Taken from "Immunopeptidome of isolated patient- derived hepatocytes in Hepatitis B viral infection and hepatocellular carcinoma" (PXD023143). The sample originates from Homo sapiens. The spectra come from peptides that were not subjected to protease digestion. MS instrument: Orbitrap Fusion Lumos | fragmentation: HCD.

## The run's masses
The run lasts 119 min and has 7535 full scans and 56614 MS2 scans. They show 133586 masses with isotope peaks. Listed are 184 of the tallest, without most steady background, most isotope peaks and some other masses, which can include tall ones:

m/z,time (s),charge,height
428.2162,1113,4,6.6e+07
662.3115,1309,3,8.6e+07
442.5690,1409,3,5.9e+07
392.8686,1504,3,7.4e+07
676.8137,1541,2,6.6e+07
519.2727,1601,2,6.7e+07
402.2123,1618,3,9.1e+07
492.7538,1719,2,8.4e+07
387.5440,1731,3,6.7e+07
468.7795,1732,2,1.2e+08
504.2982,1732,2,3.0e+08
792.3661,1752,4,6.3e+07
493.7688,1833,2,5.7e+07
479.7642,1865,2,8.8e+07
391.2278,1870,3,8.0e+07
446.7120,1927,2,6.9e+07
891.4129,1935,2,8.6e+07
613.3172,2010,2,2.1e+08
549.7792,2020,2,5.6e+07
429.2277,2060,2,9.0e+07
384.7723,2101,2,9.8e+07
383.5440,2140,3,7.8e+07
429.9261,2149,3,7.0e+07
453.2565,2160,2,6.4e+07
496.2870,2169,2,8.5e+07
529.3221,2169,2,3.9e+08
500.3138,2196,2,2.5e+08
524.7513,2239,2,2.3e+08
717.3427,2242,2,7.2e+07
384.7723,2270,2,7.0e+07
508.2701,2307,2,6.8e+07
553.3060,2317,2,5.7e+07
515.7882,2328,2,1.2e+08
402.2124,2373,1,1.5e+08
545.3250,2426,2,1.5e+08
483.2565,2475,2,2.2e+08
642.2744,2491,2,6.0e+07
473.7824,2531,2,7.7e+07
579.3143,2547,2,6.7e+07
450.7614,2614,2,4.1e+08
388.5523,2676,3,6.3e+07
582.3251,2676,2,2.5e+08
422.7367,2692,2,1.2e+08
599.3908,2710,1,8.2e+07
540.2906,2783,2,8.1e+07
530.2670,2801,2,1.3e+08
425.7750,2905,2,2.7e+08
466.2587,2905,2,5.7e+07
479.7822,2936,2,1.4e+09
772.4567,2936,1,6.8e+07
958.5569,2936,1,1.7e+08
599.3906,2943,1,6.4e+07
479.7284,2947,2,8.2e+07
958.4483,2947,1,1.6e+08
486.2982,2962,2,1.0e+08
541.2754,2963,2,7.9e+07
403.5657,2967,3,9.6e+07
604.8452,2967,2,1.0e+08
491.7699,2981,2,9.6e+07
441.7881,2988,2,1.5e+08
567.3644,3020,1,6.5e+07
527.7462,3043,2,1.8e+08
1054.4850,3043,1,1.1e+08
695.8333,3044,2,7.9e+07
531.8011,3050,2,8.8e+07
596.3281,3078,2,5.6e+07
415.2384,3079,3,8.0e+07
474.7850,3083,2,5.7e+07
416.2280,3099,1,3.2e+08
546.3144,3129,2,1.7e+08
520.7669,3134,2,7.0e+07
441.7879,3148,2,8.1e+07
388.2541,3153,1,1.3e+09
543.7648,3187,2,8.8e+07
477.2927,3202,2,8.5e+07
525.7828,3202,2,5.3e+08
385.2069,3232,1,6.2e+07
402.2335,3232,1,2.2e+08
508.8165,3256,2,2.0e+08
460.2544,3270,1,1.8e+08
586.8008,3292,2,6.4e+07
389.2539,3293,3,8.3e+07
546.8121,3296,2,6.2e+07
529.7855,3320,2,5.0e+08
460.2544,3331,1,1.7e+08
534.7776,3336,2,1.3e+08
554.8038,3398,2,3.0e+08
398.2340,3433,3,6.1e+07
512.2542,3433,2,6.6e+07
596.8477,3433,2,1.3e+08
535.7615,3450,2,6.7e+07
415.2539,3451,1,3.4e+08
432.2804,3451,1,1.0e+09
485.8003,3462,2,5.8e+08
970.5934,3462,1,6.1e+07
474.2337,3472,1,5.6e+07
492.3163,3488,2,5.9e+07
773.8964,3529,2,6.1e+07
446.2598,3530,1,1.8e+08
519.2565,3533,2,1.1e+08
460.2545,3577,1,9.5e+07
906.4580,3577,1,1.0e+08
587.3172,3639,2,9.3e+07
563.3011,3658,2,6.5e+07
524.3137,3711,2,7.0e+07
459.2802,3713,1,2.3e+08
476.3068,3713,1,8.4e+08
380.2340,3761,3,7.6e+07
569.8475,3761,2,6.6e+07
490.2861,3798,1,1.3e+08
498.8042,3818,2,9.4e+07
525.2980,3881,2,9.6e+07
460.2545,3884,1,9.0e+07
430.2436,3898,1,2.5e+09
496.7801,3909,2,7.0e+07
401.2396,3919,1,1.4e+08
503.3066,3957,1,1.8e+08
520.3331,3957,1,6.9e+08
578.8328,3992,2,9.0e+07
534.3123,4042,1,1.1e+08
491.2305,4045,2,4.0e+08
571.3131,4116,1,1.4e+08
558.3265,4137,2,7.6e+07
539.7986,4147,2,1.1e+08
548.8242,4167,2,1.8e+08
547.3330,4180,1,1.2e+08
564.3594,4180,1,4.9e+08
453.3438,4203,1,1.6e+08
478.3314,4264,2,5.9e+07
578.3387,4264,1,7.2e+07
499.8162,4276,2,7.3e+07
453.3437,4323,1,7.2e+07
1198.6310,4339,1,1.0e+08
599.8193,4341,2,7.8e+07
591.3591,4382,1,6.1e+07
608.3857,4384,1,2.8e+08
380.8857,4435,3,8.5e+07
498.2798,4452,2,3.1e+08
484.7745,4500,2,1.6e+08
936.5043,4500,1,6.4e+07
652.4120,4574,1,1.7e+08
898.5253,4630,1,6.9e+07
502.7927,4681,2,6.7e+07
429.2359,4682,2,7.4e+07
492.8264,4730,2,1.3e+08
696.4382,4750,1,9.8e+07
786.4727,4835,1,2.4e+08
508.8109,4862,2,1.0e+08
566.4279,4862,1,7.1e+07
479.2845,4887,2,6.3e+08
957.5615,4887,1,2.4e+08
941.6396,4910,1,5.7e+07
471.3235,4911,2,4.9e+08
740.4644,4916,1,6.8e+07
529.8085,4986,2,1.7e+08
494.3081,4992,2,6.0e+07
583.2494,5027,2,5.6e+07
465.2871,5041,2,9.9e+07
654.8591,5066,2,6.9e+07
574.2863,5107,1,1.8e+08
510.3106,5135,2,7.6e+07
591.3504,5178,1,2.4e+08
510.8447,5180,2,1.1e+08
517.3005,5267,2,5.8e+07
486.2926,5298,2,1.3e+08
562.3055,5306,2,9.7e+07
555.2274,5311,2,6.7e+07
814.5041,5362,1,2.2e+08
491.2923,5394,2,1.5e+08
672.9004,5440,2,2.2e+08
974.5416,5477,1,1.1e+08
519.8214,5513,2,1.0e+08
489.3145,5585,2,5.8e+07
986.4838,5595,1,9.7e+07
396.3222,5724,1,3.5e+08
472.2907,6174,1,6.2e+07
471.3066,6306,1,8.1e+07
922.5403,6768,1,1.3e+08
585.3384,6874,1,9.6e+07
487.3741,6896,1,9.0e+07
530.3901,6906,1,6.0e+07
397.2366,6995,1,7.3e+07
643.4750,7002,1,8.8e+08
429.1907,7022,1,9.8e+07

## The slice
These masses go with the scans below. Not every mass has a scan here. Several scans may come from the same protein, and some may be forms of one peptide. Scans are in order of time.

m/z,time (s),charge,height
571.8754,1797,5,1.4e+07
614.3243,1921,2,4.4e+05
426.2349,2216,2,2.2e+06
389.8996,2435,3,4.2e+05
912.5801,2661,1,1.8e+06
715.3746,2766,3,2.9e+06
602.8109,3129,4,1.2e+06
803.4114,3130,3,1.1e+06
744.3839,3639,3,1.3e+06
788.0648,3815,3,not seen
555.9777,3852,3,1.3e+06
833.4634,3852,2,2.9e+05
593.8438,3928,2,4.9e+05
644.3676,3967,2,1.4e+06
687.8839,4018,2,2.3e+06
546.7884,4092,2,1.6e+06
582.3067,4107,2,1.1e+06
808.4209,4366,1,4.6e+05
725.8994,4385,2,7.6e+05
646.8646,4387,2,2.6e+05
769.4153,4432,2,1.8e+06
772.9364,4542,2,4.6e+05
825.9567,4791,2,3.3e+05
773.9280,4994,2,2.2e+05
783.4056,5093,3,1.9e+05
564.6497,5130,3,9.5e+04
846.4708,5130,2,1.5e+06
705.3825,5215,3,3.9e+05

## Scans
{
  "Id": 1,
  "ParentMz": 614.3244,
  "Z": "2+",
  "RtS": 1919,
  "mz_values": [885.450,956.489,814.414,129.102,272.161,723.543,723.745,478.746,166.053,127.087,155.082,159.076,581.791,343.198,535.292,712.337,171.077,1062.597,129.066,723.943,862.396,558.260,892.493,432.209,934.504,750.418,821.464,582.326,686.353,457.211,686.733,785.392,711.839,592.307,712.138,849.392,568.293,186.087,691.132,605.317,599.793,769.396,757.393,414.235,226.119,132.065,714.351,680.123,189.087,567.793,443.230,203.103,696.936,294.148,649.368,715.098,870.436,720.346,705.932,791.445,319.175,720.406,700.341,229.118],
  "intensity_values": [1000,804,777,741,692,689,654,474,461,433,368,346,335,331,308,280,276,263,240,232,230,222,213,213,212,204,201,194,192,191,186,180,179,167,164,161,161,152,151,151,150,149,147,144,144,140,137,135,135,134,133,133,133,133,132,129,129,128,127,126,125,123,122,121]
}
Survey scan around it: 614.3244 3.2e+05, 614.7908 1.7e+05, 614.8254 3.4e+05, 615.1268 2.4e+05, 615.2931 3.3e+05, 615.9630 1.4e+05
Explained peaks: 885.450 y8 | 956.489 y9 | 814.414 y7 | 272.161 b3 | 478.746 y9++ | 166.053 y1 | 159.076 b2 | 343.198 b4 | 535.292 y10++ | 1062.597 b11 | 129.066 internal-AG | 558.260 y4 | 892.493 y9-CH4SO | 934.504 b10 | 750.418 y7-CH4SO | 582.326 prec-CH4SO++ | 686.353 y5 | 457.211 y3 | 605.317 prec-H2O++ | 757.393 y6 | 414.235 b5 | 443.230 y8++ | 294.148 y2
Possible peptides:
1) TGLAAGAKTYKM[+15.9949] (0.99)

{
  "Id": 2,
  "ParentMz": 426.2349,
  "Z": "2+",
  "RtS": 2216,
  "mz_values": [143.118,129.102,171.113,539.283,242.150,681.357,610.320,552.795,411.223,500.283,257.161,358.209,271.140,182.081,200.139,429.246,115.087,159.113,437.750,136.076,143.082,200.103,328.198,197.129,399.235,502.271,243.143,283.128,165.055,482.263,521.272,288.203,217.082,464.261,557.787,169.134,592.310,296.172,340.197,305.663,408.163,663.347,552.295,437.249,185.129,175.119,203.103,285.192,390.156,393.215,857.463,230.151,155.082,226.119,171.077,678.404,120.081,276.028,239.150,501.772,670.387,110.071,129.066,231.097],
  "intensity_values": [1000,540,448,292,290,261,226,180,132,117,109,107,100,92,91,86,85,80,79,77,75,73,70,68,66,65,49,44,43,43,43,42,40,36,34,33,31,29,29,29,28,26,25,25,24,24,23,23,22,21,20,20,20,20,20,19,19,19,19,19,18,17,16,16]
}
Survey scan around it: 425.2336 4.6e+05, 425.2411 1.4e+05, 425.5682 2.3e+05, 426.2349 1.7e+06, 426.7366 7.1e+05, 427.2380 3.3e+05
Explained peaks: 143.118 a2 | 171.113 b2 | 539.283 y5 | 242.150 b3 | 681.357 y7 | 610.320 y6 | 411.223 y3 | 257.161 internal-GAK | 358.209 internal-GAKT | 271.140 internal-AAGA | 182.081 y1 | 200.139 internal-AK | 115.087 internal-AA-CO | 136.076 immonium Y | 143.082 internal-AA | 200.103 internal-AAG | 328.198 internal-AGAK | 283.128 y2 | 482.263 y4 | 521.272 y5-H2O | 592.310 y6-H2O | 305.663 y6++ | 663.347 y7-H2O | 185.129 internal-LA | 393.215 y3-H2O | 230.151 internal-KT | 670.387 b8 | 129.066 internal-AG
Possible peptides:
1) GLAAGAKTY (0.99)

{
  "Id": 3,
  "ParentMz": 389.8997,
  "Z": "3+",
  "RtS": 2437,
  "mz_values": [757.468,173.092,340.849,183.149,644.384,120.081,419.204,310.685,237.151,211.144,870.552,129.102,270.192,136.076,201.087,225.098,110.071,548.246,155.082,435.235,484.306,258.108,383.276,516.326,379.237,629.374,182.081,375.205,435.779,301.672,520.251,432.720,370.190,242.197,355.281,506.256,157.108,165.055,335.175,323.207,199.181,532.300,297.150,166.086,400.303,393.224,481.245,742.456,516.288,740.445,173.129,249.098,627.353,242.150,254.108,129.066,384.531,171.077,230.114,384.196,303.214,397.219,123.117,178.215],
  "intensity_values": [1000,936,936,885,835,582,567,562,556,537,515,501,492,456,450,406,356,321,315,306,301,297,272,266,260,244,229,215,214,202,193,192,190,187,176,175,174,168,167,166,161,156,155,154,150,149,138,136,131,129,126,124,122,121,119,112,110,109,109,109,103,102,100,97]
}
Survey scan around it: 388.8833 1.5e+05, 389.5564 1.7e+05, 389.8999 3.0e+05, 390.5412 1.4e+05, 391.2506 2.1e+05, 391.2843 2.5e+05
Explained peaks: 757.468 y6 | 173.092 a2 | 644.384 y5 | 870.552 y7 | 129.102 y1-H2O | 201.087 b2 | 484.306 y8++ | 516.326 y4 | 379.237 y6++ | 435.779 y7++ | 323.207 y8+++ | 740.445 y6-NH3 | 627.353 y5-NH3 | 303.214 y2
Possible peptides:
1) AEPLIQNVRK (0.99)

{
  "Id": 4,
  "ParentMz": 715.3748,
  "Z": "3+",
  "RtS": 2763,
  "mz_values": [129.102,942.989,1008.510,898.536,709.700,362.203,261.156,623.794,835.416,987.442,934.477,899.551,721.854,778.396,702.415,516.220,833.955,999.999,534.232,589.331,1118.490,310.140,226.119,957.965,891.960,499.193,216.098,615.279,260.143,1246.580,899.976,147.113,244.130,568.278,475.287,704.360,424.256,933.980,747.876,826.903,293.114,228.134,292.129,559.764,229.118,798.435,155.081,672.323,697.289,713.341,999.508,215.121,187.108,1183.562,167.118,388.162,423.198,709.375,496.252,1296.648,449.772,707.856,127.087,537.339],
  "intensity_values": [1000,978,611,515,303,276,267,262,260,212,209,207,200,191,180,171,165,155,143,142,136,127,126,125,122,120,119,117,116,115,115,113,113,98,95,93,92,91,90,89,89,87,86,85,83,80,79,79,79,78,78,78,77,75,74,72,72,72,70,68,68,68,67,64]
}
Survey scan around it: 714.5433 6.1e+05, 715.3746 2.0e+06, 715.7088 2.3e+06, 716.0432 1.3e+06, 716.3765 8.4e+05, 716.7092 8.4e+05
Explained peaks: 129.102 y1-H2O | 942.989 y17++ | 1008.510 y18++ | 898.536 y8 | 709.700 prec-NH3+++ | 362.203 y3 | 261.156 y2 | 623.794 b11++ | 835.416 b15++ | 987.442 b9-NH3 | 934.477 y17-NH3++ | 721.854 b13++ | 778.396 b14++ | 702.415 y6 | 833.955 y15++ | 999.999 y18-NH3++ | 589.331 y5 | 226.119 internal-QP | 891.960 b16++ | 216.098 internal-TN | 615.279 b11-NH3++ | 260.143 b2 | 1246.580 b11 | 147.113 y1 | 244.130 y2-NH3 | 475.287 y4 | 424.256 internal-PVLN | 826.903 b15-NH3++ | 228.134 internal-LN | 559.764 b10++ | 798.435 y14++ | 672.323 b12++ | 713.341 b13-NH3++ | 999.508 b18++ | 709.375 prec-H2O+++ | 449.772 y8++ | 537.339 internal-PVLNI
Possible peptides:
1) KMSMANRGQNQPVLNITNK (0.99)

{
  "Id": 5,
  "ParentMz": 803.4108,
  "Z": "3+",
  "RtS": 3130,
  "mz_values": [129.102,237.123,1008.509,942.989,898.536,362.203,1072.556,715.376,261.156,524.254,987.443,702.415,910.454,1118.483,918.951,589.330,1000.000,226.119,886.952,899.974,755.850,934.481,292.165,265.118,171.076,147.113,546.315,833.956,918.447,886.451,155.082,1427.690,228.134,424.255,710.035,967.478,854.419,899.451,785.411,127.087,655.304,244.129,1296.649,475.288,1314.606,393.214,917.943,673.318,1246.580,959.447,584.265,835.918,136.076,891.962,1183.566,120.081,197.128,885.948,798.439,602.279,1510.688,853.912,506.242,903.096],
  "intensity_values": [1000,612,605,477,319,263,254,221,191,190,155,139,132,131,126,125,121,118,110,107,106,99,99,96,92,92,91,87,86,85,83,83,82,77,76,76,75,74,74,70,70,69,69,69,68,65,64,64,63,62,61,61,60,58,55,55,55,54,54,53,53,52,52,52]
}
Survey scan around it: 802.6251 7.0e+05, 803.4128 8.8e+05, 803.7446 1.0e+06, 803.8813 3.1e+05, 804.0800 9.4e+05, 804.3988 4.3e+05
Against scan 4, the neutral mass is about 264.11 Da heavier. The peaks in common include that scan's y4, y5, y6, y8, y14++, y15++, y17++ and y18++. Shifted by that mass, divided by the ion's charge: scan 4's b2 to 524.254 (b4 here), b11 to 1510.688 (b13 here), b11++ to 755.850 (b13++ here), b13++ to 853.912 (b15++ here), b14++ to 910.454 (b16++ here).
Explained peaks: 129.102 y1-H2O | 237.123 a2 | 1008.509 y18++ | 942.989 y17++ | 898.536 y8 | 362.203 y3 | 1072.556 y19++ | 715.376 y19+++ | 261.156 y2 | 524.254 b4 | 702.415 y6 | 910.454 b16++ | 589.330 y5 | 1000.000 y18-NH3++ | 226.119 internal-QP | 755.850 b13++ | 934.481 y17-NH3++ | 292.165 internal-YK | 265.118 b2 | 147.113 y1 | 833.956 y15++ | 228.134 internal-LN | 424.255 internal-PVLN | 967.478 b17++ | 854.419 b15++ M+1 | 244.129 y2-NH3 | 475.288 y4 | 393.214 b3 | 136.076 immonium Y | 197.128 internal-PV | 798.439 y14++ | 1510.688 b13 | 853.912 b15++ | 506.242 b4-H2O
Possible peptides:
1) TYKMSMANRGQNQPVLNITNK (0.99)

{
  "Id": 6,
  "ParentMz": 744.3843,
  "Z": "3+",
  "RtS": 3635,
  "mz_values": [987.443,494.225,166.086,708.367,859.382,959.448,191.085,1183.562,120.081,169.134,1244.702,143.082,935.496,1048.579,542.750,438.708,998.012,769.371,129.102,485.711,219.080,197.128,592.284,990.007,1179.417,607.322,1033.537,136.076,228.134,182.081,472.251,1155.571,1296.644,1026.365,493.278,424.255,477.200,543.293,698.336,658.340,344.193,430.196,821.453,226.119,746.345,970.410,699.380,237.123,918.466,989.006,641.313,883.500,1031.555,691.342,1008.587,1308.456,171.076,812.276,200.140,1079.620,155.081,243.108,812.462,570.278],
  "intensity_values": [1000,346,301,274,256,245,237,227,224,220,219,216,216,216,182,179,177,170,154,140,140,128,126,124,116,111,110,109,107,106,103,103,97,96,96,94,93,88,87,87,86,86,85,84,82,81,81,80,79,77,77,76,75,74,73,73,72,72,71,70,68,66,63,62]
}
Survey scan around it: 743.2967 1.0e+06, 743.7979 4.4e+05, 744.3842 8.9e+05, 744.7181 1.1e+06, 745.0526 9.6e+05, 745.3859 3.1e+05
Explained peaks: 987.443 b9 | 494.225 b9++ | 166.086 y1 | 708.367 y6 | 859.382 b8 | 959.448 a9 | 191.085 a2 | 1183.562 b11 | 120.081 immonium F | 169.134 internal-PV-CO | 1244.702 y11 | 935.496 y8 | 1048.579 y9 | 542.750 b10++ | 998.012 b18++ | 485.711 b9-NH3++ | 219.080 b2 | 197.128 internal-PV | 592.284 b11++ | 607.322 y5 | 1033.537 b19++ | 228.134 internal-LN | 472.251 internal-TNKQ | 1155.571 a11 | 1296.644 b12 | 493.278 y4 | 424.255 internal-PVLN | 344.193 internal-TNK | 430.196 b8++ | 821.453 y7 | 226.119 internal-QP | 970.410 b9-NH3 | 237.123 y2 | 918.466 y8-NH3 | 989.006 b18-H2O++ | 1031.555 y9-NH3 | 691.342 y6-NH3 | 200.140 internal-LN-CO | 243.108 internal-QN
Possible peptides:
1) SMANRGQNQPVLNITNKQAF (0.99)

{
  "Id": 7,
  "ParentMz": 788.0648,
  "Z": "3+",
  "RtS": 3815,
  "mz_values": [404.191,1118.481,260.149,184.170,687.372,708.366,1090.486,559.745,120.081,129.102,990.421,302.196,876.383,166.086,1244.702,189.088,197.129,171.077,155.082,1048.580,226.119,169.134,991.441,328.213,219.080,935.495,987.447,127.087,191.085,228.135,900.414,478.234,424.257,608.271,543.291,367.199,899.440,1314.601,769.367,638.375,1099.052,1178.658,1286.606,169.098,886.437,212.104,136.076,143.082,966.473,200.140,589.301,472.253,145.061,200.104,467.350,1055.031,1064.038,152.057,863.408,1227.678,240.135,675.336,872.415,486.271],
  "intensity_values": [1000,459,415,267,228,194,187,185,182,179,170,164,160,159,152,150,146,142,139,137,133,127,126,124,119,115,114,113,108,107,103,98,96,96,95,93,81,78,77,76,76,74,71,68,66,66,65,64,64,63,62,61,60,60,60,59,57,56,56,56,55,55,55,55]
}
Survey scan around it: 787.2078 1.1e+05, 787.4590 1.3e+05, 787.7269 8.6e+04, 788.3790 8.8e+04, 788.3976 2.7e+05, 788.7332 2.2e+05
Against scan 6, this peptide measures about 131.04 Da heavier. Shared peaks include scan 6's y1, y6, y8, y9 and y11. Moved by the same mass, divided by the ion's charge: scan 6's b8 to 990.421 (b9 here), b9 to 1118.481 (b10 here), b9++ to 559.745 (b10++ here), b10++ to 608.271 (b11++ here), b11 to 1314.601 (b12 here).
Explained peaks: 1118.481 b10 | 708.366 y6 | 1090.486 a10 | 559.745 b10++ | 120.081 immonium F | 990.421 b9 | 876.383 b8 | 166.086 y1 | 1244.702 y11 | 1048.580 y9 | 219.080 b2 | 935.495 y8 | 191.085 a2 | 424.257 internal-PVLN | 608.271 b11++ | 1314.601 b12 | 1099.052 b20++ | 1286.606 a12 | 472.253 internal-TNKQ | 1064.038 y19-NH3++ | 1227.678 y11-NH3
Possible peptides:
1) MSMANRGQNQPVLNITNKQAF (0.90)

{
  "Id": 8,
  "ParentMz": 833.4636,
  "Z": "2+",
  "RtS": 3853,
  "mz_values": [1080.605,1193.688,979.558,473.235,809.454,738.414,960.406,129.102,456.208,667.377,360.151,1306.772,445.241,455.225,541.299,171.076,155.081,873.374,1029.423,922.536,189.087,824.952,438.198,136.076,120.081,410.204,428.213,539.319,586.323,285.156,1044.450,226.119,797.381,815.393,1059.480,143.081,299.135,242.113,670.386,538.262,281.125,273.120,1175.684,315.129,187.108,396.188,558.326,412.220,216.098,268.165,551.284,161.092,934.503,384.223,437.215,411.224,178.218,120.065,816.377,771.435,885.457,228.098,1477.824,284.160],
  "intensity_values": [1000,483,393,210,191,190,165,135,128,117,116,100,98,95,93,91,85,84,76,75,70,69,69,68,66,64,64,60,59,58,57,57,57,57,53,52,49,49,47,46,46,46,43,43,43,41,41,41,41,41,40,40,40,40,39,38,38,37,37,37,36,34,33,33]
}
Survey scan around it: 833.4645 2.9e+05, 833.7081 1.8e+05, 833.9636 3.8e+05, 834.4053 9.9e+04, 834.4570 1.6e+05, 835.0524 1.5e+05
Explained peaks: 1080.605 y11 | 1193.688 y12 | 979.558 y10 | 473.235 b5 | 809.454 y8 | 738.414 y7 | 129.102 y1-H2O | 456.208 b5-NH3 | 667.377 y6 | 360.151 b4 | 1306.772 y13 | 445.241 a5 | 455.225 b5-H2O | 171.076 b2-H2O | 922.536 y9 | 189.087 b2 | 824.952 prec-NH3++ | 136.076 immonium Y | 539.319 y4 | 586.323 b6 | 285.156 internal-GNL | 143.081 internal-AA | 273.120 internal-TGN | 1175.684 y12-H2O | 558.326 a6 | 161.092 a2 | 411.224 y3 | 228.098 b3-H2O | 1477.824 y15
Possible peptides:
1) STGNLITGLAAGAKTYK (0.99)

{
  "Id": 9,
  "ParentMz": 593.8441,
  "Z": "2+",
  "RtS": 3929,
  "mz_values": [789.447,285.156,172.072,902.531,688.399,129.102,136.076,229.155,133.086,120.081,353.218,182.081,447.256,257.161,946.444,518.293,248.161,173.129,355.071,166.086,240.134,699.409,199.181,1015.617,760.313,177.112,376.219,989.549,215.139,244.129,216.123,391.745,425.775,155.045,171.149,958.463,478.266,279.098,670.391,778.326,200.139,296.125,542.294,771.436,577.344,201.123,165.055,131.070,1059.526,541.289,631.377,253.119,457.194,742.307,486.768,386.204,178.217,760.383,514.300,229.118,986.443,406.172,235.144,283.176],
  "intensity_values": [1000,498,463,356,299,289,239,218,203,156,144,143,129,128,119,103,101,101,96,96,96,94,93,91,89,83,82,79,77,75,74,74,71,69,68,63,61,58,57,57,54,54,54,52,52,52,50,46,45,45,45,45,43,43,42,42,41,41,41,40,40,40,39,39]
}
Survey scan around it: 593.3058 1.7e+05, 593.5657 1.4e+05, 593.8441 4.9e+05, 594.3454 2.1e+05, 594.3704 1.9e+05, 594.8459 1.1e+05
Explained peaks: 789.447 y9 | 285.156 b3 | 172.072 b2 | 902.531 y10 | 688.399 y8 | 447.256 y5 | 257.161 a3 | 518.293 y6 | 248.161 y2 | 1015.617 y11 | 376.219 y4 | 215.139 internal-IT | 155.045 b2-NH3 | 670.391 y8-H2O | 200.139 internal-AK | 771.436 y9-H2O | 631.377 y7
Possible peptides:
1) GNLITGLAAGAKT (0.99)

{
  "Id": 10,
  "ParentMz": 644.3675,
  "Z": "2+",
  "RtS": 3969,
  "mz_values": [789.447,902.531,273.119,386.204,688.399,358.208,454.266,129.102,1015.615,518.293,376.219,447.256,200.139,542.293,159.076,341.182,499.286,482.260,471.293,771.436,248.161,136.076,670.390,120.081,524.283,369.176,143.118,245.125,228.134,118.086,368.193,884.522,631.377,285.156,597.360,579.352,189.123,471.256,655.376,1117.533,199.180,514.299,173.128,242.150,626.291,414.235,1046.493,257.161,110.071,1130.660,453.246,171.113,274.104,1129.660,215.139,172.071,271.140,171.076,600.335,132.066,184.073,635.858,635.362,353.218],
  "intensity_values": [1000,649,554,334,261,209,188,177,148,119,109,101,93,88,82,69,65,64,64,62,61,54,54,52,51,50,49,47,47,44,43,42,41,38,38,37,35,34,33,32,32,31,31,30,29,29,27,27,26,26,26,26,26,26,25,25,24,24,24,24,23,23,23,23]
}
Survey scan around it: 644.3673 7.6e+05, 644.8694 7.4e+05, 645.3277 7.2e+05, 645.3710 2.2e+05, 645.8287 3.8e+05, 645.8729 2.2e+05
Against scan 9, this peptide measures about 101.05 Da heavier. The peaks in common include scan 9's y4, y5, y6, y7, y8, y9, y10 and y11. Moved by the same mass: scan 9's b2 to 273.119 (b3 here), b3 to 386.204 (b4 here).
Explained peaks: 789.447 y9 | 902.531 y10 | 273.119 b3 | 386.204 b4 | 688.399 y8 | 358.208 y4-H2O | 1015.615 y11 | 518.293 y6 | 376.219 y4 | 447.256 y5 | 200.139 internal-AK | 159.076 b2 | 499.286 b5 | 482.260 b5-NH3 | 471.293 a5 | 771.436 y9-H2O | 248.161 y2 | 670.390 y8-H2O | 369.176 b4-NH3 | 143.118 internal-GL-CO | 245.125 a3 | 228.134 internal-NL | 368.193 b4-H2O | 884.522 y10-H2O | 631.377 y7 | 285.156 internal-GNL | 242.150 internal-GLA | 257.161 internal-GAK | 1130.660 y12 M+1 | 171.113 internal-GL | 1129.660 y12 | 215.139 internal-IT | 172.071 internal-GN | 271.140 internal-AAGA | 600.335 b6 | 635.858 prec-NH3++ | 635.362 prec-H2O++
Possible peptides:
1) TGNLITGLAAGAKT (0.99)

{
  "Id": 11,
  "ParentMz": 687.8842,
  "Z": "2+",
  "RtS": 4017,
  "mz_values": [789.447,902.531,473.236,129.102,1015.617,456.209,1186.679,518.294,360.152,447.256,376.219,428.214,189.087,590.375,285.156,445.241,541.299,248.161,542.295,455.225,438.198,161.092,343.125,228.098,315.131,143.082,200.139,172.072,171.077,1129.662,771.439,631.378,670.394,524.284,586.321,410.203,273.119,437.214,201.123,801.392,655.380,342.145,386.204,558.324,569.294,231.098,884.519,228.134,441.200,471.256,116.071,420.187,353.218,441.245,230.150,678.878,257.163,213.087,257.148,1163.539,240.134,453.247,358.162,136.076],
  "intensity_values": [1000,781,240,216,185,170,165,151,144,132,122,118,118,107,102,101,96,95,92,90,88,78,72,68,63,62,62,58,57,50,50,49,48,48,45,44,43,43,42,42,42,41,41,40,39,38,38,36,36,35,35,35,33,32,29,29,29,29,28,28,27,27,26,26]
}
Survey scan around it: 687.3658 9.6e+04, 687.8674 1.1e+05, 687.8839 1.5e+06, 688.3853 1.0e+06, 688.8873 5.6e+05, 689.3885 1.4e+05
Compared with scan 10, this peptide measures about 87.03 Da heavier. Recurring here: scan 10's y4, y5, y6, y7, y9, y10, y11 and y12. Moved by the same mass: that scan's b3 to 360.152 (b4 here), b4 to 473.236 (b5 here), b5 to 586.321 (b6 here).
Explained peaks: 789.447 y9 | 902.531 y10 | 473.236 b5 | 1015.617 y11 | 456.209 b5-NH3 | 1186.679 y13 | 518.294 y6 | 360.152 b4 | 447.256 y5 | 376.219 y4 | 189.087 b2 | 285.156 internal-GNL | 445.241 a5 | 248.161 y2 | 455.225 b5-H2O | 161.092 a2 | 343.125 b4-NH3 | 228.098 b3-H2O | 143.082 internal-AA | 200.139 internal-AK | 172.072 internal-GN | 171.077 b2-H2O | 1129.662 y12 | 771.439 y9-H2O | 631.378 y7 | 670.394 y8-H2O | 586.321 b6 | 273.119 internal-TGN | 342.145 b4-H2O | 386.204 internal-TGNL | 558.324 a6 | 569.294 b6-NH3 | 884.519 y10-H2O | 228.134 internal-NL | 230.150 y2-H2O | 678.878 prec-H2O++ | 257.163 internal-GAK
Possible peptides:
1) STGNLITGLAAGAKT (0.99)

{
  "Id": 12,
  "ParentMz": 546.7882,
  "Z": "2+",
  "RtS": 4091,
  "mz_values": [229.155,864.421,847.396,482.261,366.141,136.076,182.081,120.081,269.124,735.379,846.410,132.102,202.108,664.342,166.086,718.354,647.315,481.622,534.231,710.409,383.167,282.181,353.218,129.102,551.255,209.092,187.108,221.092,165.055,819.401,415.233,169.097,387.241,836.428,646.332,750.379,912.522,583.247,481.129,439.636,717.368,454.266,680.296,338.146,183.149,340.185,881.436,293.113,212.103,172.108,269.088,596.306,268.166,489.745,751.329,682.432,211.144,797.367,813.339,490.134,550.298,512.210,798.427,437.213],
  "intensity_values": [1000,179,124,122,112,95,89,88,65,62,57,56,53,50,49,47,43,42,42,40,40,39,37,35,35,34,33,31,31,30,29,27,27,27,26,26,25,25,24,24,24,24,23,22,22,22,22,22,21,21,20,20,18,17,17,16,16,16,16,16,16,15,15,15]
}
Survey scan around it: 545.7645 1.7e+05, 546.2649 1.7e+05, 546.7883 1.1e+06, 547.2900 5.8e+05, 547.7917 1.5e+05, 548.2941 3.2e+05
Explained peaks: 229.155 y2 | 864.421 b10 | 847.396 b10-NH3 | 482.261 internal-PALAE | 366.141 b5-NH3 | 269.124 b4 | 735.379 b9 | 846.410 b10-H2O | 132.102 y1 | 664.342 b8 | 718.354 b9-NH3 | 647.315 b8-NH3 | 534.231 b7-NH3 | 710.409 y7 | 383.167 b5 | 282.181 internal-PAL | 353.218 internal-PALA | 551.255 b7 | 169.097 internal-PA | 836.428 a10 | 646.332 b8-H2O | 717.368 b9-H2O | 340.185 y3-H2O | 212.103 b3 | 211.144 y2-H2O | 550.298 internal-PGNPAL | 437.213 internal-PGNPA
Possible peptides:
1) GGPGNPALAEPL (0.99)

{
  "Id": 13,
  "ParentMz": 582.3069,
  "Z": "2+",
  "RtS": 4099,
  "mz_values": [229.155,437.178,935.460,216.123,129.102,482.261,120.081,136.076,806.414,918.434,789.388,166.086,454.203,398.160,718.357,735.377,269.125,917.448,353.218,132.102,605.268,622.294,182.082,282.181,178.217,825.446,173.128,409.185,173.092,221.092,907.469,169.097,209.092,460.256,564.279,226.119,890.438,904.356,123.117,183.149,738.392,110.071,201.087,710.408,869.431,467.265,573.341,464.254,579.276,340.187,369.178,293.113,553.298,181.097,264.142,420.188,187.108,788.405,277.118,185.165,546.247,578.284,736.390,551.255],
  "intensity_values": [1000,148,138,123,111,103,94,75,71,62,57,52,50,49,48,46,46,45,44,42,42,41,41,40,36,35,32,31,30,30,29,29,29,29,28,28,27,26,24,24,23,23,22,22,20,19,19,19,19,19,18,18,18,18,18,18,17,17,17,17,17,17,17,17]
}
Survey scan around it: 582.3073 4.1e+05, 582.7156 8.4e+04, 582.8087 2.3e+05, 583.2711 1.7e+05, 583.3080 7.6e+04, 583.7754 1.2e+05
Relative to scan 12, the neutral mass is about 71.04 Da heavier. The peaks in common include that scan's y1, y2 and y7. Shifted by that mass: that scan's b5 to 454.203 (b6 here), b7 to 622.294 (b8 here), b8 to 735.377 (b9 here), b9 to 806.414 (b10 here), b10 to 935.460 (b11 here).
Explained peaks: 229.155 y2 | 437.178 b6-NH3 | 935.460 b11 | 482.261 internal-PALAE | 806.414 b10 | 918.434 b11-NH3 | 789.388 b10-NH3 | 454.203 b6 | 718.357 b9-NH3 | 735.377 b9 | 269.125 internal-PGN | 917.448 b11-H2O | 353.218 internal-PALA | 132.102 y1 | 605.268 b8-NH3 | 622.294 b8 | 282.181 internal-PAL | 173.092 internal-AE-CO | 169.097 internal-PA | 201.087 internal-AE | 710.408 y7 | 340.187 y3-H2O | 788.405 b10-H2O | 551.255 b7
Possible peptides:
1) AGGPGNPALAEPL (0.99)

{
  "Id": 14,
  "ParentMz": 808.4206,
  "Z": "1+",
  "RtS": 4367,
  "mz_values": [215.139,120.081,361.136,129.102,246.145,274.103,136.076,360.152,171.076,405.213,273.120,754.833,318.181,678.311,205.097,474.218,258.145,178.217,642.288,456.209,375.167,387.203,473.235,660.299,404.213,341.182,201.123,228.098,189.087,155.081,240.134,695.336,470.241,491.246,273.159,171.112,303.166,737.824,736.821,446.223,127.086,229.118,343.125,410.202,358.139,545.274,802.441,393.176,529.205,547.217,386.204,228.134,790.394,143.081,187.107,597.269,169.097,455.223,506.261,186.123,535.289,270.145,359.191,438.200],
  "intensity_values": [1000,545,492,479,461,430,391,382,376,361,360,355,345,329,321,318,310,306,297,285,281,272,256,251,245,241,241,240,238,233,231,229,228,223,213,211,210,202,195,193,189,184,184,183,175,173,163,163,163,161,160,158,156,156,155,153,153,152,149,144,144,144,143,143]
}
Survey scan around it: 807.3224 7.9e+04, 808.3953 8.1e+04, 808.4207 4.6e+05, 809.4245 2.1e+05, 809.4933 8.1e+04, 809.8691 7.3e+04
Explained peaks: 120.081 immonium F | 246.145 y2 | 360.152 internal-STGN | 405.213 b4 | 273.120 internal-TGN | 318.181 b3 | 205.097 b2 | 474.218 y5-NH3 | 258.145 internal-GIS | 387.203 b4-H2O | 473.235 y5-H2O | 660.299 b7-NH3 | 404.213 y4 | 240.134 internal-GIS-H2O | 491.246 y5 | 303.166 y3 | 545.274 b6-H2O | 386.204 y4-H2O | 228.134 y2-H2O | 506.261 b5 | 359.191 internal-GIST
Possible peptides:
1) FGISTGNL (0.99)

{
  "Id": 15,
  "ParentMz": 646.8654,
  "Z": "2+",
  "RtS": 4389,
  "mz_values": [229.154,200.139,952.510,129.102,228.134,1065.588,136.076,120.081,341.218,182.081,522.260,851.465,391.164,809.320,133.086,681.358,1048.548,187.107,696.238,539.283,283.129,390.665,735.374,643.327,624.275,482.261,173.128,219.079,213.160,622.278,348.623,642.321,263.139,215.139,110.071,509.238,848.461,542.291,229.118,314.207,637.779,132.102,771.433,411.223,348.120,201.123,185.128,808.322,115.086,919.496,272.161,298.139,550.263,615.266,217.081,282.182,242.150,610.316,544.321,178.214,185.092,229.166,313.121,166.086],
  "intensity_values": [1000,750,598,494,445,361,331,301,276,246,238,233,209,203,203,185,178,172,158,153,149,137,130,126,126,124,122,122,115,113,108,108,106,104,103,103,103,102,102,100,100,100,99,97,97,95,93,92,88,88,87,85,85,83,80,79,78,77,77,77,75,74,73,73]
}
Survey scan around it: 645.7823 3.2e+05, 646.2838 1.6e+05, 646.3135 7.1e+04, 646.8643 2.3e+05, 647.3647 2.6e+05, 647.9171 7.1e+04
Against scan 2, the neutral mass is about 441.26 Da heavier. Shared peaks include scan 2's y1, y2, y3, y4, y5, y6 and y7.
Explained peaks: 200.139 a2 | 952.510 y10 | 228.134 b2 | 1065.588 y11 | 136.076 immonium Y | 341.218 b3 | 182.081 y1 | 522.260 y5-NH3 | 851.465 y9 | 681.358 y7 | 539.283 y5 | 283.129 y2 | 482.261 y4 | 215.139 internal-IT | 411.223 y3 | 185.128 internal-LA | 272.161 internal-ITG | 242.150 internal-GLA | 610.316 y6
Possible peptides:
1) NLITGLAAGAKTY (0.99)

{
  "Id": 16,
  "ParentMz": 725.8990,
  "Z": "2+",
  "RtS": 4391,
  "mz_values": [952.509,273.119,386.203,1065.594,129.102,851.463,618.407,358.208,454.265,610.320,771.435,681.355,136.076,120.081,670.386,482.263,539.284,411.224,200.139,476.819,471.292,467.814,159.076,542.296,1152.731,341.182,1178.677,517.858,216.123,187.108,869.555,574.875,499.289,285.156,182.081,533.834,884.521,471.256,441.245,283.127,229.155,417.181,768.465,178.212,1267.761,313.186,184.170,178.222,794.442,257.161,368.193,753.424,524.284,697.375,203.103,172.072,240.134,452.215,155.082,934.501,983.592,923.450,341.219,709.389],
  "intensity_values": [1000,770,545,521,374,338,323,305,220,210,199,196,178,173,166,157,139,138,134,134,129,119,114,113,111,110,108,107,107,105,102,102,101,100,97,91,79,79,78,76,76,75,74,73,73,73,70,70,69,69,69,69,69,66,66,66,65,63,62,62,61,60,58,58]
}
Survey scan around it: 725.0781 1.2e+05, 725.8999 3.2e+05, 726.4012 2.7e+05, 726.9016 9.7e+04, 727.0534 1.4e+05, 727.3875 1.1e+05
Compared with scan 15, the neutral mass is about 158.07 Da heavier. Shared peaks include that scan's y3, y4, y5, y6, y7, y9, y10 and y11. Shifted by that mass: that scan's b2 to 386.203 (b4 here), b3 to 499.289 (b5 here).
Explained peaks: 952.509 y10 | 273.119 b3 | 386.203 b4 | 1065.594 y11 | 851.463 y9 | 358.208 a4 | 610.320 y6 | 681.355 y7 | 136.076 immonium Y | 482.263 y4 | 539.284 y5 | 411.224 y3 | 200.139 internal-AK | 471.292 a5 | 159.076 b2 | 341.182 y7++ | 1178.677 y12 | 499.289 b5 | 285.156 internal-GNL | 182.081 y1 | 283.127 y2 | 313.186 internal-GLAA | 794.442 y8 | 257.161 internal-GAK | 368.193 b4-H2O | 172.072 internal-GN | 934.501 y10-H2O | 341.219 internal-NLI
Possible peptides:
1) TGNLITGLAAGAKTY (0.99)

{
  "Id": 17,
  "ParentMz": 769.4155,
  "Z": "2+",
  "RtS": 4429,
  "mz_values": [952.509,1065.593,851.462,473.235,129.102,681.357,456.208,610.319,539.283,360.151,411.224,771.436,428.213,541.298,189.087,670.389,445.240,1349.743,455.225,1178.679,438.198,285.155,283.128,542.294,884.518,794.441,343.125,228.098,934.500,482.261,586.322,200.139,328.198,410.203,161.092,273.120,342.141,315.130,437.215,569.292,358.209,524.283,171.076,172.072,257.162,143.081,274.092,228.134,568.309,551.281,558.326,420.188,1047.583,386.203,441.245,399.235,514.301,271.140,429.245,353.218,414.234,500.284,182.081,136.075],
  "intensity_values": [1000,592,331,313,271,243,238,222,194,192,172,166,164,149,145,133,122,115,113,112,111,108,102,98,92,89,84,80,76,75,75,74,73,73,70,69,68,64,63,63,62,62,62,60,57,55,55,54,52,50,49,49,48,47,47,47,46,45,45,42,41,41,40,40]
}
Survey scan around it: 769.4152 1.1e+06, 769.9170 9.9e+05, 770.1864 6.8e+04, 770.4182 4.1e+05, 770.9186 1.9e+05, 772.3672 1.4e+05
Against scan 16, this peptide measures about 87.03 Da heavier. Recurring here: that scan's y5, y6, y7, y8, y9, y10, y11 and y12. Moved by the same mass: that scan's b3 to 360.151 (b4 here), b4 to 473.235 (b5 here), b5 to 586.322 (b6 here).
Explained peaks: 952.509 y10 | 1065.593 y11 | 851.462 y9 | 473.235 b5 | 681.357 y7 | 456.208 b5-NH3 | 610.319 y6 | 539.283 y5 | 360.151 b4 | 411.224 y3 | 189.087 b2 | 445.240 a5 | 1349.743 y14 | 455.225 b5-H2O | 1178.679 y12 | 285.155 internal-GNL | 283.128 y2 | 794.441 y8 | 343.125 b4-NH3 | 228.098 b3-H2O | 934.500 y10-H2O | 482.261 y4 | 586.322 b6 | 200.139 internal-AK | 328.198 internal-AGAK | 161.092 a2 | 273.120 internal-TGN | 342.141 b4-H2O | 569.292 b6-NH3 | 358.209 internal-GAKT | 171.076 b2-H2O | 172.072 internal-GN | 257.162 internal-GAK | 143.081 internal-AA | 228.134 internal-NL | 568.309 b6-H2O | 558.326 a6 | 1047.583 y11-H2O | 386.203 internal-TGNL | 271.140 internal-AAGA | 182.081 y1 | 136.075 immonium Y
Possible peptides:
1) STGNLITGLAAGAKTY (0.99)

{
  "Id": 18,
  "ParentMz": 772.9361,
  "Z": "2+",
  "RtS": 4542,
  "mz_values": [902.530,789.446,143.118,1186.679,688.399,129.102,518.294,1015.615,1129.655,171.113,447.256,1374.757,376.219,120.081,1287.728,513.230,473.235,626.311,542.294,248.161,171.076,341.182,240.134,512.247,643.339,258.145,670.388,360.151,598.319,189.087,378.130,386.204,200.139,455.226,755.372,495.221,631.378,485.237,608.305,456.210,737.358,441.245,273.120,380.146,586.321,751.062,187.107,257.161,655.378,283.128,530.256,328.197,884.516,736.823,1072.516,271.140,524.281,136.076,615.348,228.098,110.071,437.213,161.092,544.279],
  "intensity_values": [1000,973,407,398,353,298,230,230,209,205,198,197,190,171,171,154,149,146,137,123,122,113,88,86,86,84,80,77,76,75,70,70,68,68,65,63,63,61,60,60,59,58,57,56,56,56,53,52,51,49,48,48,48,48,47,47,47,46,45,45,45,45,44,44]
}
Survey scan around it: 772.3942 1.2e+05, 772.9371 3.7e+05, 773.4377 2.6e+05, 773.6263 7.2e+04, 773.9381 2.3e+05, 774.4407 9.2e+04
Against scan 11, this peptide measures about 170.10 Da heavier. Shared peaks include that scan's y5, y6, y7, y9, y10, y11, y12 and y13. Shifted by that mass: scan 11's b4 to 530.256 (b6 here), b5 to 643.339 (b7 here).
Explained peaks: 902.530 y10 | 789.446 y9 | 143.118 a2 | 1186.679 y13 | 688.399 y8 | 518.294 y6 | 1015.615 y11 | 1129.655 y12 | 171.113 b2 | 447.256 y5 | 1374.757 y15 | 376.219 y4 | 1287.728 y14 | 513.230 b6-NH3 | 626.311 b7-NH3 | 248.161 y2 | 171.076 internal-ST-H2O | 341.182 b4-H2O | 240.134 b3-H2O | 512.247 b6-H2O | 643.339 b7 | 258.145 b3 | 670.388 y8-H2O | 360.151 internal-STGN | 189.087 internal-ST | 386.204 internal-TGNL | 200.139 internal-AK | 631.378 y7 | 273.120 internal-TGN | 257.161 internal-GAK | 530.256 b6 | 328.197 internal-AGAK | 884.516 y10-H2O | 271.140 internal-AAGA | 615.348 a7 | 161.092 internal-ST-CO
Possible peptides:
1) GISTGNLITGLAAGAKT (0.99)

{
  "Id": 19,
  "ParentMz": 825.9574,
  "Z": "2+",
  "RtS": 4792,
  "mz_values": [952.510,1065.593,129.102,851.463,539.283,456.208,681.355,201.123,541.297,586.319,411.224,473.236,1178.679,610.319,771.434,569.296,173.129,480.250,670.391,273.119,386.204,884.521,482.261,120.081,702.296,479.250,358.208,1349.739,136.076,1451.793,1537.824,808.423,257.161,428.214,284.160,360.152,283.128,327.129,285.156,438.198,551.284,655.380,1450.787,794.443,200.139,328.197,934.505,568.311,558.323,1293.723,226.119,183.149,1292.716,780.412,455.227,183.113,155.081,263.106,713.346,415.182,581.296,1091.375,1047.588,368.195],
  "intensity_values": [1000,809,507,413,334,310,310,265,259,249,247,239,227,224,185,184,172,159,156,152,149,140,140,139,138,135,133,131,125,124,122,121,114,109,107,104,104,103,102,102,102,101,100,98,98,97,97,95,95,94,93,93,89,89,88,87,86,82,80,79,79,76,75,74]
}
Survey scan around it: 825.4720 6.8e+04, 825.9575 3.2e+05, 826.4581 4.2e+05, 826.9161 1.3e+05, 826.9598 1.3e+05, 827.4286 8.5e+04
Against scan 17, this peptide measures about 113.08 Da heavier. Recurring here: that scan's y6, y7, y8, y9, y10, y11, y12 and y14. Shifted by that mass: scan 17's b4 to 473.236 (b5 here), b5 to 586.319 (b6 here).
Explained peaks: 952.510 y10 | 1065.593 y11 | 851.463 y9 | 539.283 y5 | 456.208 b5-NH3 | 681.355 y7 | 201.123 b2 | 586.319 b6 | 411.224 y3 | 473.236 b5 | 1178.679 y12 | 610.319 y6 | 569.296 b6-NH3 | 173.129 a2 | 273.119 internal-TGN | 386.204 internal-TGNL | 482.261 y4 | 358.208 internal-GAKT | 1349.739 y14 | 136.076 immonium Y | 1451.793 y15 M+1 | 1537.824 y16 | 257.161 internal-GAK | 284.160 b3-H2O | 360.152 internal-STGN | 283.128 y2 | 285.156 internal-GNL | 1450.787 y15 | 794.443 y8 | 200.139 internal-AK | 328.197 internal-AGAK | 934.505 y10-H2O | 568.311 b6-H2O | 558.323 a6 | 1293.723 y13 M+1 | 1292.716 y13 | 455.227 b5-H2O | 183.113 b2-H2O | 1047.588 y11-H2O
Possible peptides:
1) ISTGNLITGLAAGAKTY (0.99)

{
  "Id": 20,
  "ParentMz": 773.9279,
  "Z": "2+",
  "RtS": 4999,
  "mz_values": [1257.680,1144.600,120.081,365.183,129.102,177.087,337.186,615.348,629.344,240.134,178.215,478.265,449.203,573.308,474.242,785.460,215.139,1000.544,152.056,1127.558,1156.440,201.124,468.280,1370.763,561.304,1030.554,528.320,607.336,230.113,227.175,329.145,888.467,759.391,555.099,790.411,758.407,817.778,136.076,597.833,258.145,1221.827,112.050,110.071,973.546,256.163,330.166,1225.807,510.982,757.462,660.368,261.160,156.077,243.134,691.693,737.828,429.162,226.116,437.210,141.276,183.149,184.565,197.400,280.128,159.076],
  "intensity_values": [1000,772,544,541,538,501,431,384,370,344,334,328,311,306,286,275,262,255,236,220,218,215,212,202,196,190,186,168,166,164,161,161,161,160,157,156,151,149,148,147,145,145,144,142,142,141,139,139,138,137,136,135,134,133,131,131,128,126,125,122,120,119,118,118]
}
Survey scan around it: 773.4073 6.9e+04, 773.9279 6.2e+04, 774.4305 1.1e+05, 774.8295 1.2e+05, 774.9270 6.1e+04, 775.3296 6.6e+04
Explained peaks: 1257.680 b12 | 1144.600 b11 | 120.081 immonium F | 177.087 y2 | 337.186 b3-H2O | 615.348 b5 | 629.344 b12++ | 240.134 b2-H2O | 478.265 b9-H2O++ | 785.460 b7 | 215.139 internal-IT | 201.124 internal-IS | 468.280 b4 | 1370.763 b13 | 1030.554 b10 | 528.320 internal-PLFGI | 227.175 internal-LI | 258.145 b2 | 757.462 a7 | 261.160 internal-LF | 159.076 y2-H2O
Possible peptides:
1) KEPLFGISTGNLITG (0.99)

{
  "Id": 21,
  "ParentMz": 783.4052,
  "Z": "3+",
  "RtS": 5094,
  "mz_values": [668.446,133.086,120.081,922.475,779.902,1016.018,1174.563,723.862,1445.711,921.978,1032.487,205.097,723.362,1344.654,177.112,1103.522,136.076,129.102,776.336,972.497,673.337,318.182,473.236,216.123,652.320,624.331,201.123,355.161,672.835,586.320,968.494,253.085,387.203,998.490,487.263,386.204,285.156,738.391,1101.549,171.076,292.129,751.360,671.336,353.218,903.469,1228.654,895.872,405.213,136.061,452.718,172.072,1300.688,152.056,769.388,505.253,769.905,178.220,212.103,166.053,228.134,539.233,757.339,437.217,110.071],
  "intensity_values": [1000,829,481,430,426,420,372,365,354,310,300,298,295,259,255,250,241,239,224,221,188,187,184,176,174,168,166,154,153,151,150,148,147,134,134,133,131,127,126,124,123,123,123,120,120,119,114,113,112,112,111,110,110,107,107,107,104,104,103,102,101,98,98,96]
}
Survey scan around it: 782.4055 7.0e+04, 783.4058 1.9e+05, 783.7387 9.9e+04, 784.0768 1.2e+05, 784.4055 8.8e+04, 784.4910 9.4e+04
Relative to scan 14, the neutral mass is about 1539.78 Da heavier. Recurring here: that scan's b2, b3 and b4.
Explained peaks: 120.081 immonium F | 922.475 y18++ M+1 | 779.902 y15++ | 1016.018 y20++ | 1174.563 y11 | 723.862 y14++ M+1 | 1445.711 y14 | 921.978 y18++ | 1032.487 y9 | 205.097 b2 | 723.362 y14++ | 1344.654 y13 | 1103.522 y10 | 136.076 immonium Y | 776.336 y6 | 972.497 y19++ | 673.337 y13++ M+1 | 318.182 b3 | 201.123 internal-IS | 672.835 y13++ | 253.085 y2 | 387.203 b4-H2O | 386.204 internal-TGNL | 285.156 internal-GNL | 1228.654 b13-NH3 | 405.213 b4 | 452.718 y7++ | 172.072 internal-GN | 166.053 y1 | 228.134 internal-NL
Possible peptides:
1) FGISTGNLITGLAAGAKTYKMSM[+15.9949] (0.90)
2) FGISTGNLITGLAAGAKTYKM[+15.9949]SM (0.10)

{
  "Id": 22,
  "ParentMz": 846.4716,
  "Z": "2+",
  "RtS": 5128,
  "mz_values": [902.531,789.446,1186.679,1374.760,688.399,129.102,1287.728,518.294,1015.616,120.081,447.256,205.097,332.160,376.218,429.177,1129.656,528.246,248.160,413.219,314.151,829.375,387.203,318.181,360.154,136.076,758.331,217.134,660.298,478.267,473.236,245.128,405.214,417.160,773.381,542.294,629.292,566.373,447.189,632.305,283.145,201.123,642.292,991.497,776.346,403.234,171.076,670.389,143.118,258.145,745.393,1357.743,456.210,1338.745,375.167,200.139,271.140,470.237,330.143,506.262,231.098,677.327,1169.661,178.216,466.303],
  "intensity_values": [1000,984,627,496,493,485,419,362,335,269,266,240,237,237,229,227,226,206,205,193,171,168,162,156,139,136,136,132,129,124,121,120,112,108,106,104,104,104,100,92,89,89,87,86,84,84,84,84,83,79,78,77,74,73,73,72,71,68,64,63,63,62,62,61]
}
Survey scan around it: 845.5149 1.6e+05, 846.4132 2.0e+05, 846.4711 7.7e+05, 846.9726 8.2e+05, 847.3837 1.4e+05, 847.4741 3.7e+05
Compared with scan 18, the neutral mass is about 147.07 Da heavier. Shared peaks include that scan's y8, y9, y10, y11, y12, y13, y14 and y15. Moved by the same mass: that scan's b2 to 318.181 (b3 here), b3 to 405.214 (b4 here), b6 to 677.327 (b7 here).
Explained peaks: 902.531 y10 | 789.446 y9 | 1186.679 y13 | 1374.760 y15 | 688.399 y8 | 1287.728 y14 | 518.294 y6 | 1015.616 y11 | 120.081 immonium F | 447.256 y5 | 205.097 b2 | 376.218 y4 | 1129.656 y12 | 248.160 y2 | 387.203 b4-H2O | 318.181 b3 | 360.154 internal-STGN | 660.298 b7-NH3 | 478.267 a5 | 405.214 b4 | 773.381 b8-NH3 | 201.123 internal-IS | 670.389 y8-H2O | 258.145 internal-GIS | 1357.743 y15-NH3 | 200.139 internal-AK | 271.140 internal-AAGA | 506.262 b5 | 677.327 b7 | 1169.661 y13-NH3
Possible peptides:
1) FGISTGNLITGLAAGAKT (0.99)

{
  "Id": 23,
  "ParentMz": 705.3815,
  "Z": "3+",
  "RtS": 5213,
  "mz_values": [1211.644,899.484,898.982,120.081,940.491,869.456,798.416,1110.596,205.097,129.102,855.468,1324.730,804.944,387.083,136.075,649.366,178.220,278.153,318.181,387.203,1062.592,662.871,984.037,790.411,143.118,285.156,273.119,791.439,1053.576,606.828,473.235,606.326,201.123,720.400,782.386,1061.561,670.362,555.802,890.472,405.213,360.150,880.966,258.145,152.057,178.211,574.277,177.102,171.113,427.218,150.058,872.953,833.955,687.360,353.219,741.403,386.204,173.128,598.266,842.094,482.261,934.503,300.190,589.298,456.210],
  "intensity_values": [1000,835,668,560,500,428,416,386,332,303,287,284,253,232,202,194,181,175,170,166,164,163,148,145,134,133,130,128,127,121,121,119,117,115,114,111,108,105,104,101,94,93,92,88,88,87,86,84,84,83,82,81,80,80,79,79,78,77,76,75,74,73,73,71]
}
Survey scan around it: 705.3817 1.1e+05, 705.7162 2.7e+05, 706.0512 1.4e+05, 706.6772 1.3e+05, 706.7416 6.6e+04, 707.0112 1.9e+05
Compared with scan 22, the neutral mass is about 422.19 Da heavier. Shared peaks include scan 22's b2, b3 and b4. Shifted by that mass: scan 22's y2 to 670.362 (y5 here), y4 to 798.416 (y7 here), y5 to 869.456 (y8 here), y6 to 940.491 (y9 here), y8 to 1110.596 (y11 here).
Explained peaks: 1211.644 y12 | 899.484 y18++ M+1 | 898.982 y18++ | 120.081 immonium F | 940.491 y9 | 869.456 y8 | 798.416 y7 | 1110.596 y11 | 205.097 b2 | 855.468 y17++ | 1324.730 y13 | 804.944 y16++ | 136.075 immonium Y | 278.153 y2 | 318.181 b3 | 387.203 b4-H2O | 662.871 y13++ | 984.037 y20++ | 790.411 b8 | 143.118 internal-GI-CO | 285.156 internal-GNL | 273.119 internal-TGN | 1053.576 y10 | 606.828 y12++ M+1 | 606.326 y12++ | 201.123 internal-IS | 1061.561 b11 | 670.362 y5 | 555.802 y11++ | 890.472 y18-NH3++ | 405.213 b4 | 360.150 internal-STGN | 258.145 internal-GIS | 177.102 a2 | 171.113 internal-GI | 150.058 y1 | 741.403 y6 | 386.204 internal-TGNL | 173.128 internal-IS-CO
Possible peptides:
1) FGISTGNLITGLAAGAKTYKM (0.99)

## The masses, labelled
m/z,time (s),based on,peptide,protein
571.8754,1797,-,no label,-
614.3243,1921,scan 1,TGLAAGAKTYKM[+15.9949],CPS1
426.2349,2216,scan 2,GLAAGAKTY,CPS1
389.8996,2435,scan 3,AEPLIQNVRK,CPS1
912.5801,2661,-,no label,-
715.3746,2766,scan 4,KMSMANRGQNQPVLNITNK,CPS1
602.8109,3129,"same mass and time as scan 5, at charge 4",TYKMSMANRGQNQPVLNITNK,CPS1
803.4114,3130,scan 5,TYKMSMANRGQNQPVLNITNK,CPS1
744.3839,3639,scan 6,SMANRGQNQPVLNITNKQAF,CPS1
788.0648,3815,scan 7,MSMANRGQNQPVLNITNKQAF,CPS1
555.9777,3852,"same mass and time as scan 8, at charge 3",STGNLITGLAAGAKTYK,CPS1
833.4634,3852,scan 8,STGNLITGLAAGAKTYK,CPS1
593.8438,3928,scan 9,GNLITGLAAGAKT,CPS1
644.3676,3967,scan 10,TGNLITGLAAGAKT,CPS1
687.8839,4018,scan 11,STGNLITGLAAGAKT,CPS1
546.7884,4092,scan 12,GGPGNPALAEPL,CPS1
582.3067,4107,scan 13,AGGPGNPALAEPL,CPS1
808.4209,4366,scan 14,FGISTGNL,CPS1
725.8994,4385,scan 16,TGNLITGLAAGAKTY,CPS1
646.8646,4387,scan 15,NLITGLAAGAKTY,CPS1
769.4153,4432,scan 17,STGNLITGLAAGAKTY,CPS1
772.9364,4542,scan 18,GISTGNLITGLAAGAKT,CPS1
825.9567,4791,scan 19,ISTGNLITGLAAGAKTY,CPS1
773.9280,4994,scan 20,KEPLFGISTGNLITG,CPS1
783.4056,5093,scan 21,FGISTGNLITGLAAGAKTYKMSM[+15.9949] (site uncertain),CPS1
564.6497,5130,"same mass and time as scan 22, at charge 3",FGISTGNLITGLAAGAKT,CPS1
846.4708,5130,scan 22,FGISTGNLITGLAAGAKT,CPS1
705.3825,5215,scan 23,FGISTGNLITGLAAGAKTYKM,CPS1

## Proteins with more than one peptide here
- Scans 1, 2, 3, 4, 5, 6, 7, 8, 9, 10, 11, 12, 13, 14, 15, 16, 17, 18, 19, 20, 21, 22 and 23: 23 peptides of Carbamoyl-phosphate synthase [ammonia], mitochondrial (CPS1, P31327). These scans cover residues 262-280 and 287-331 of its 1500 residues.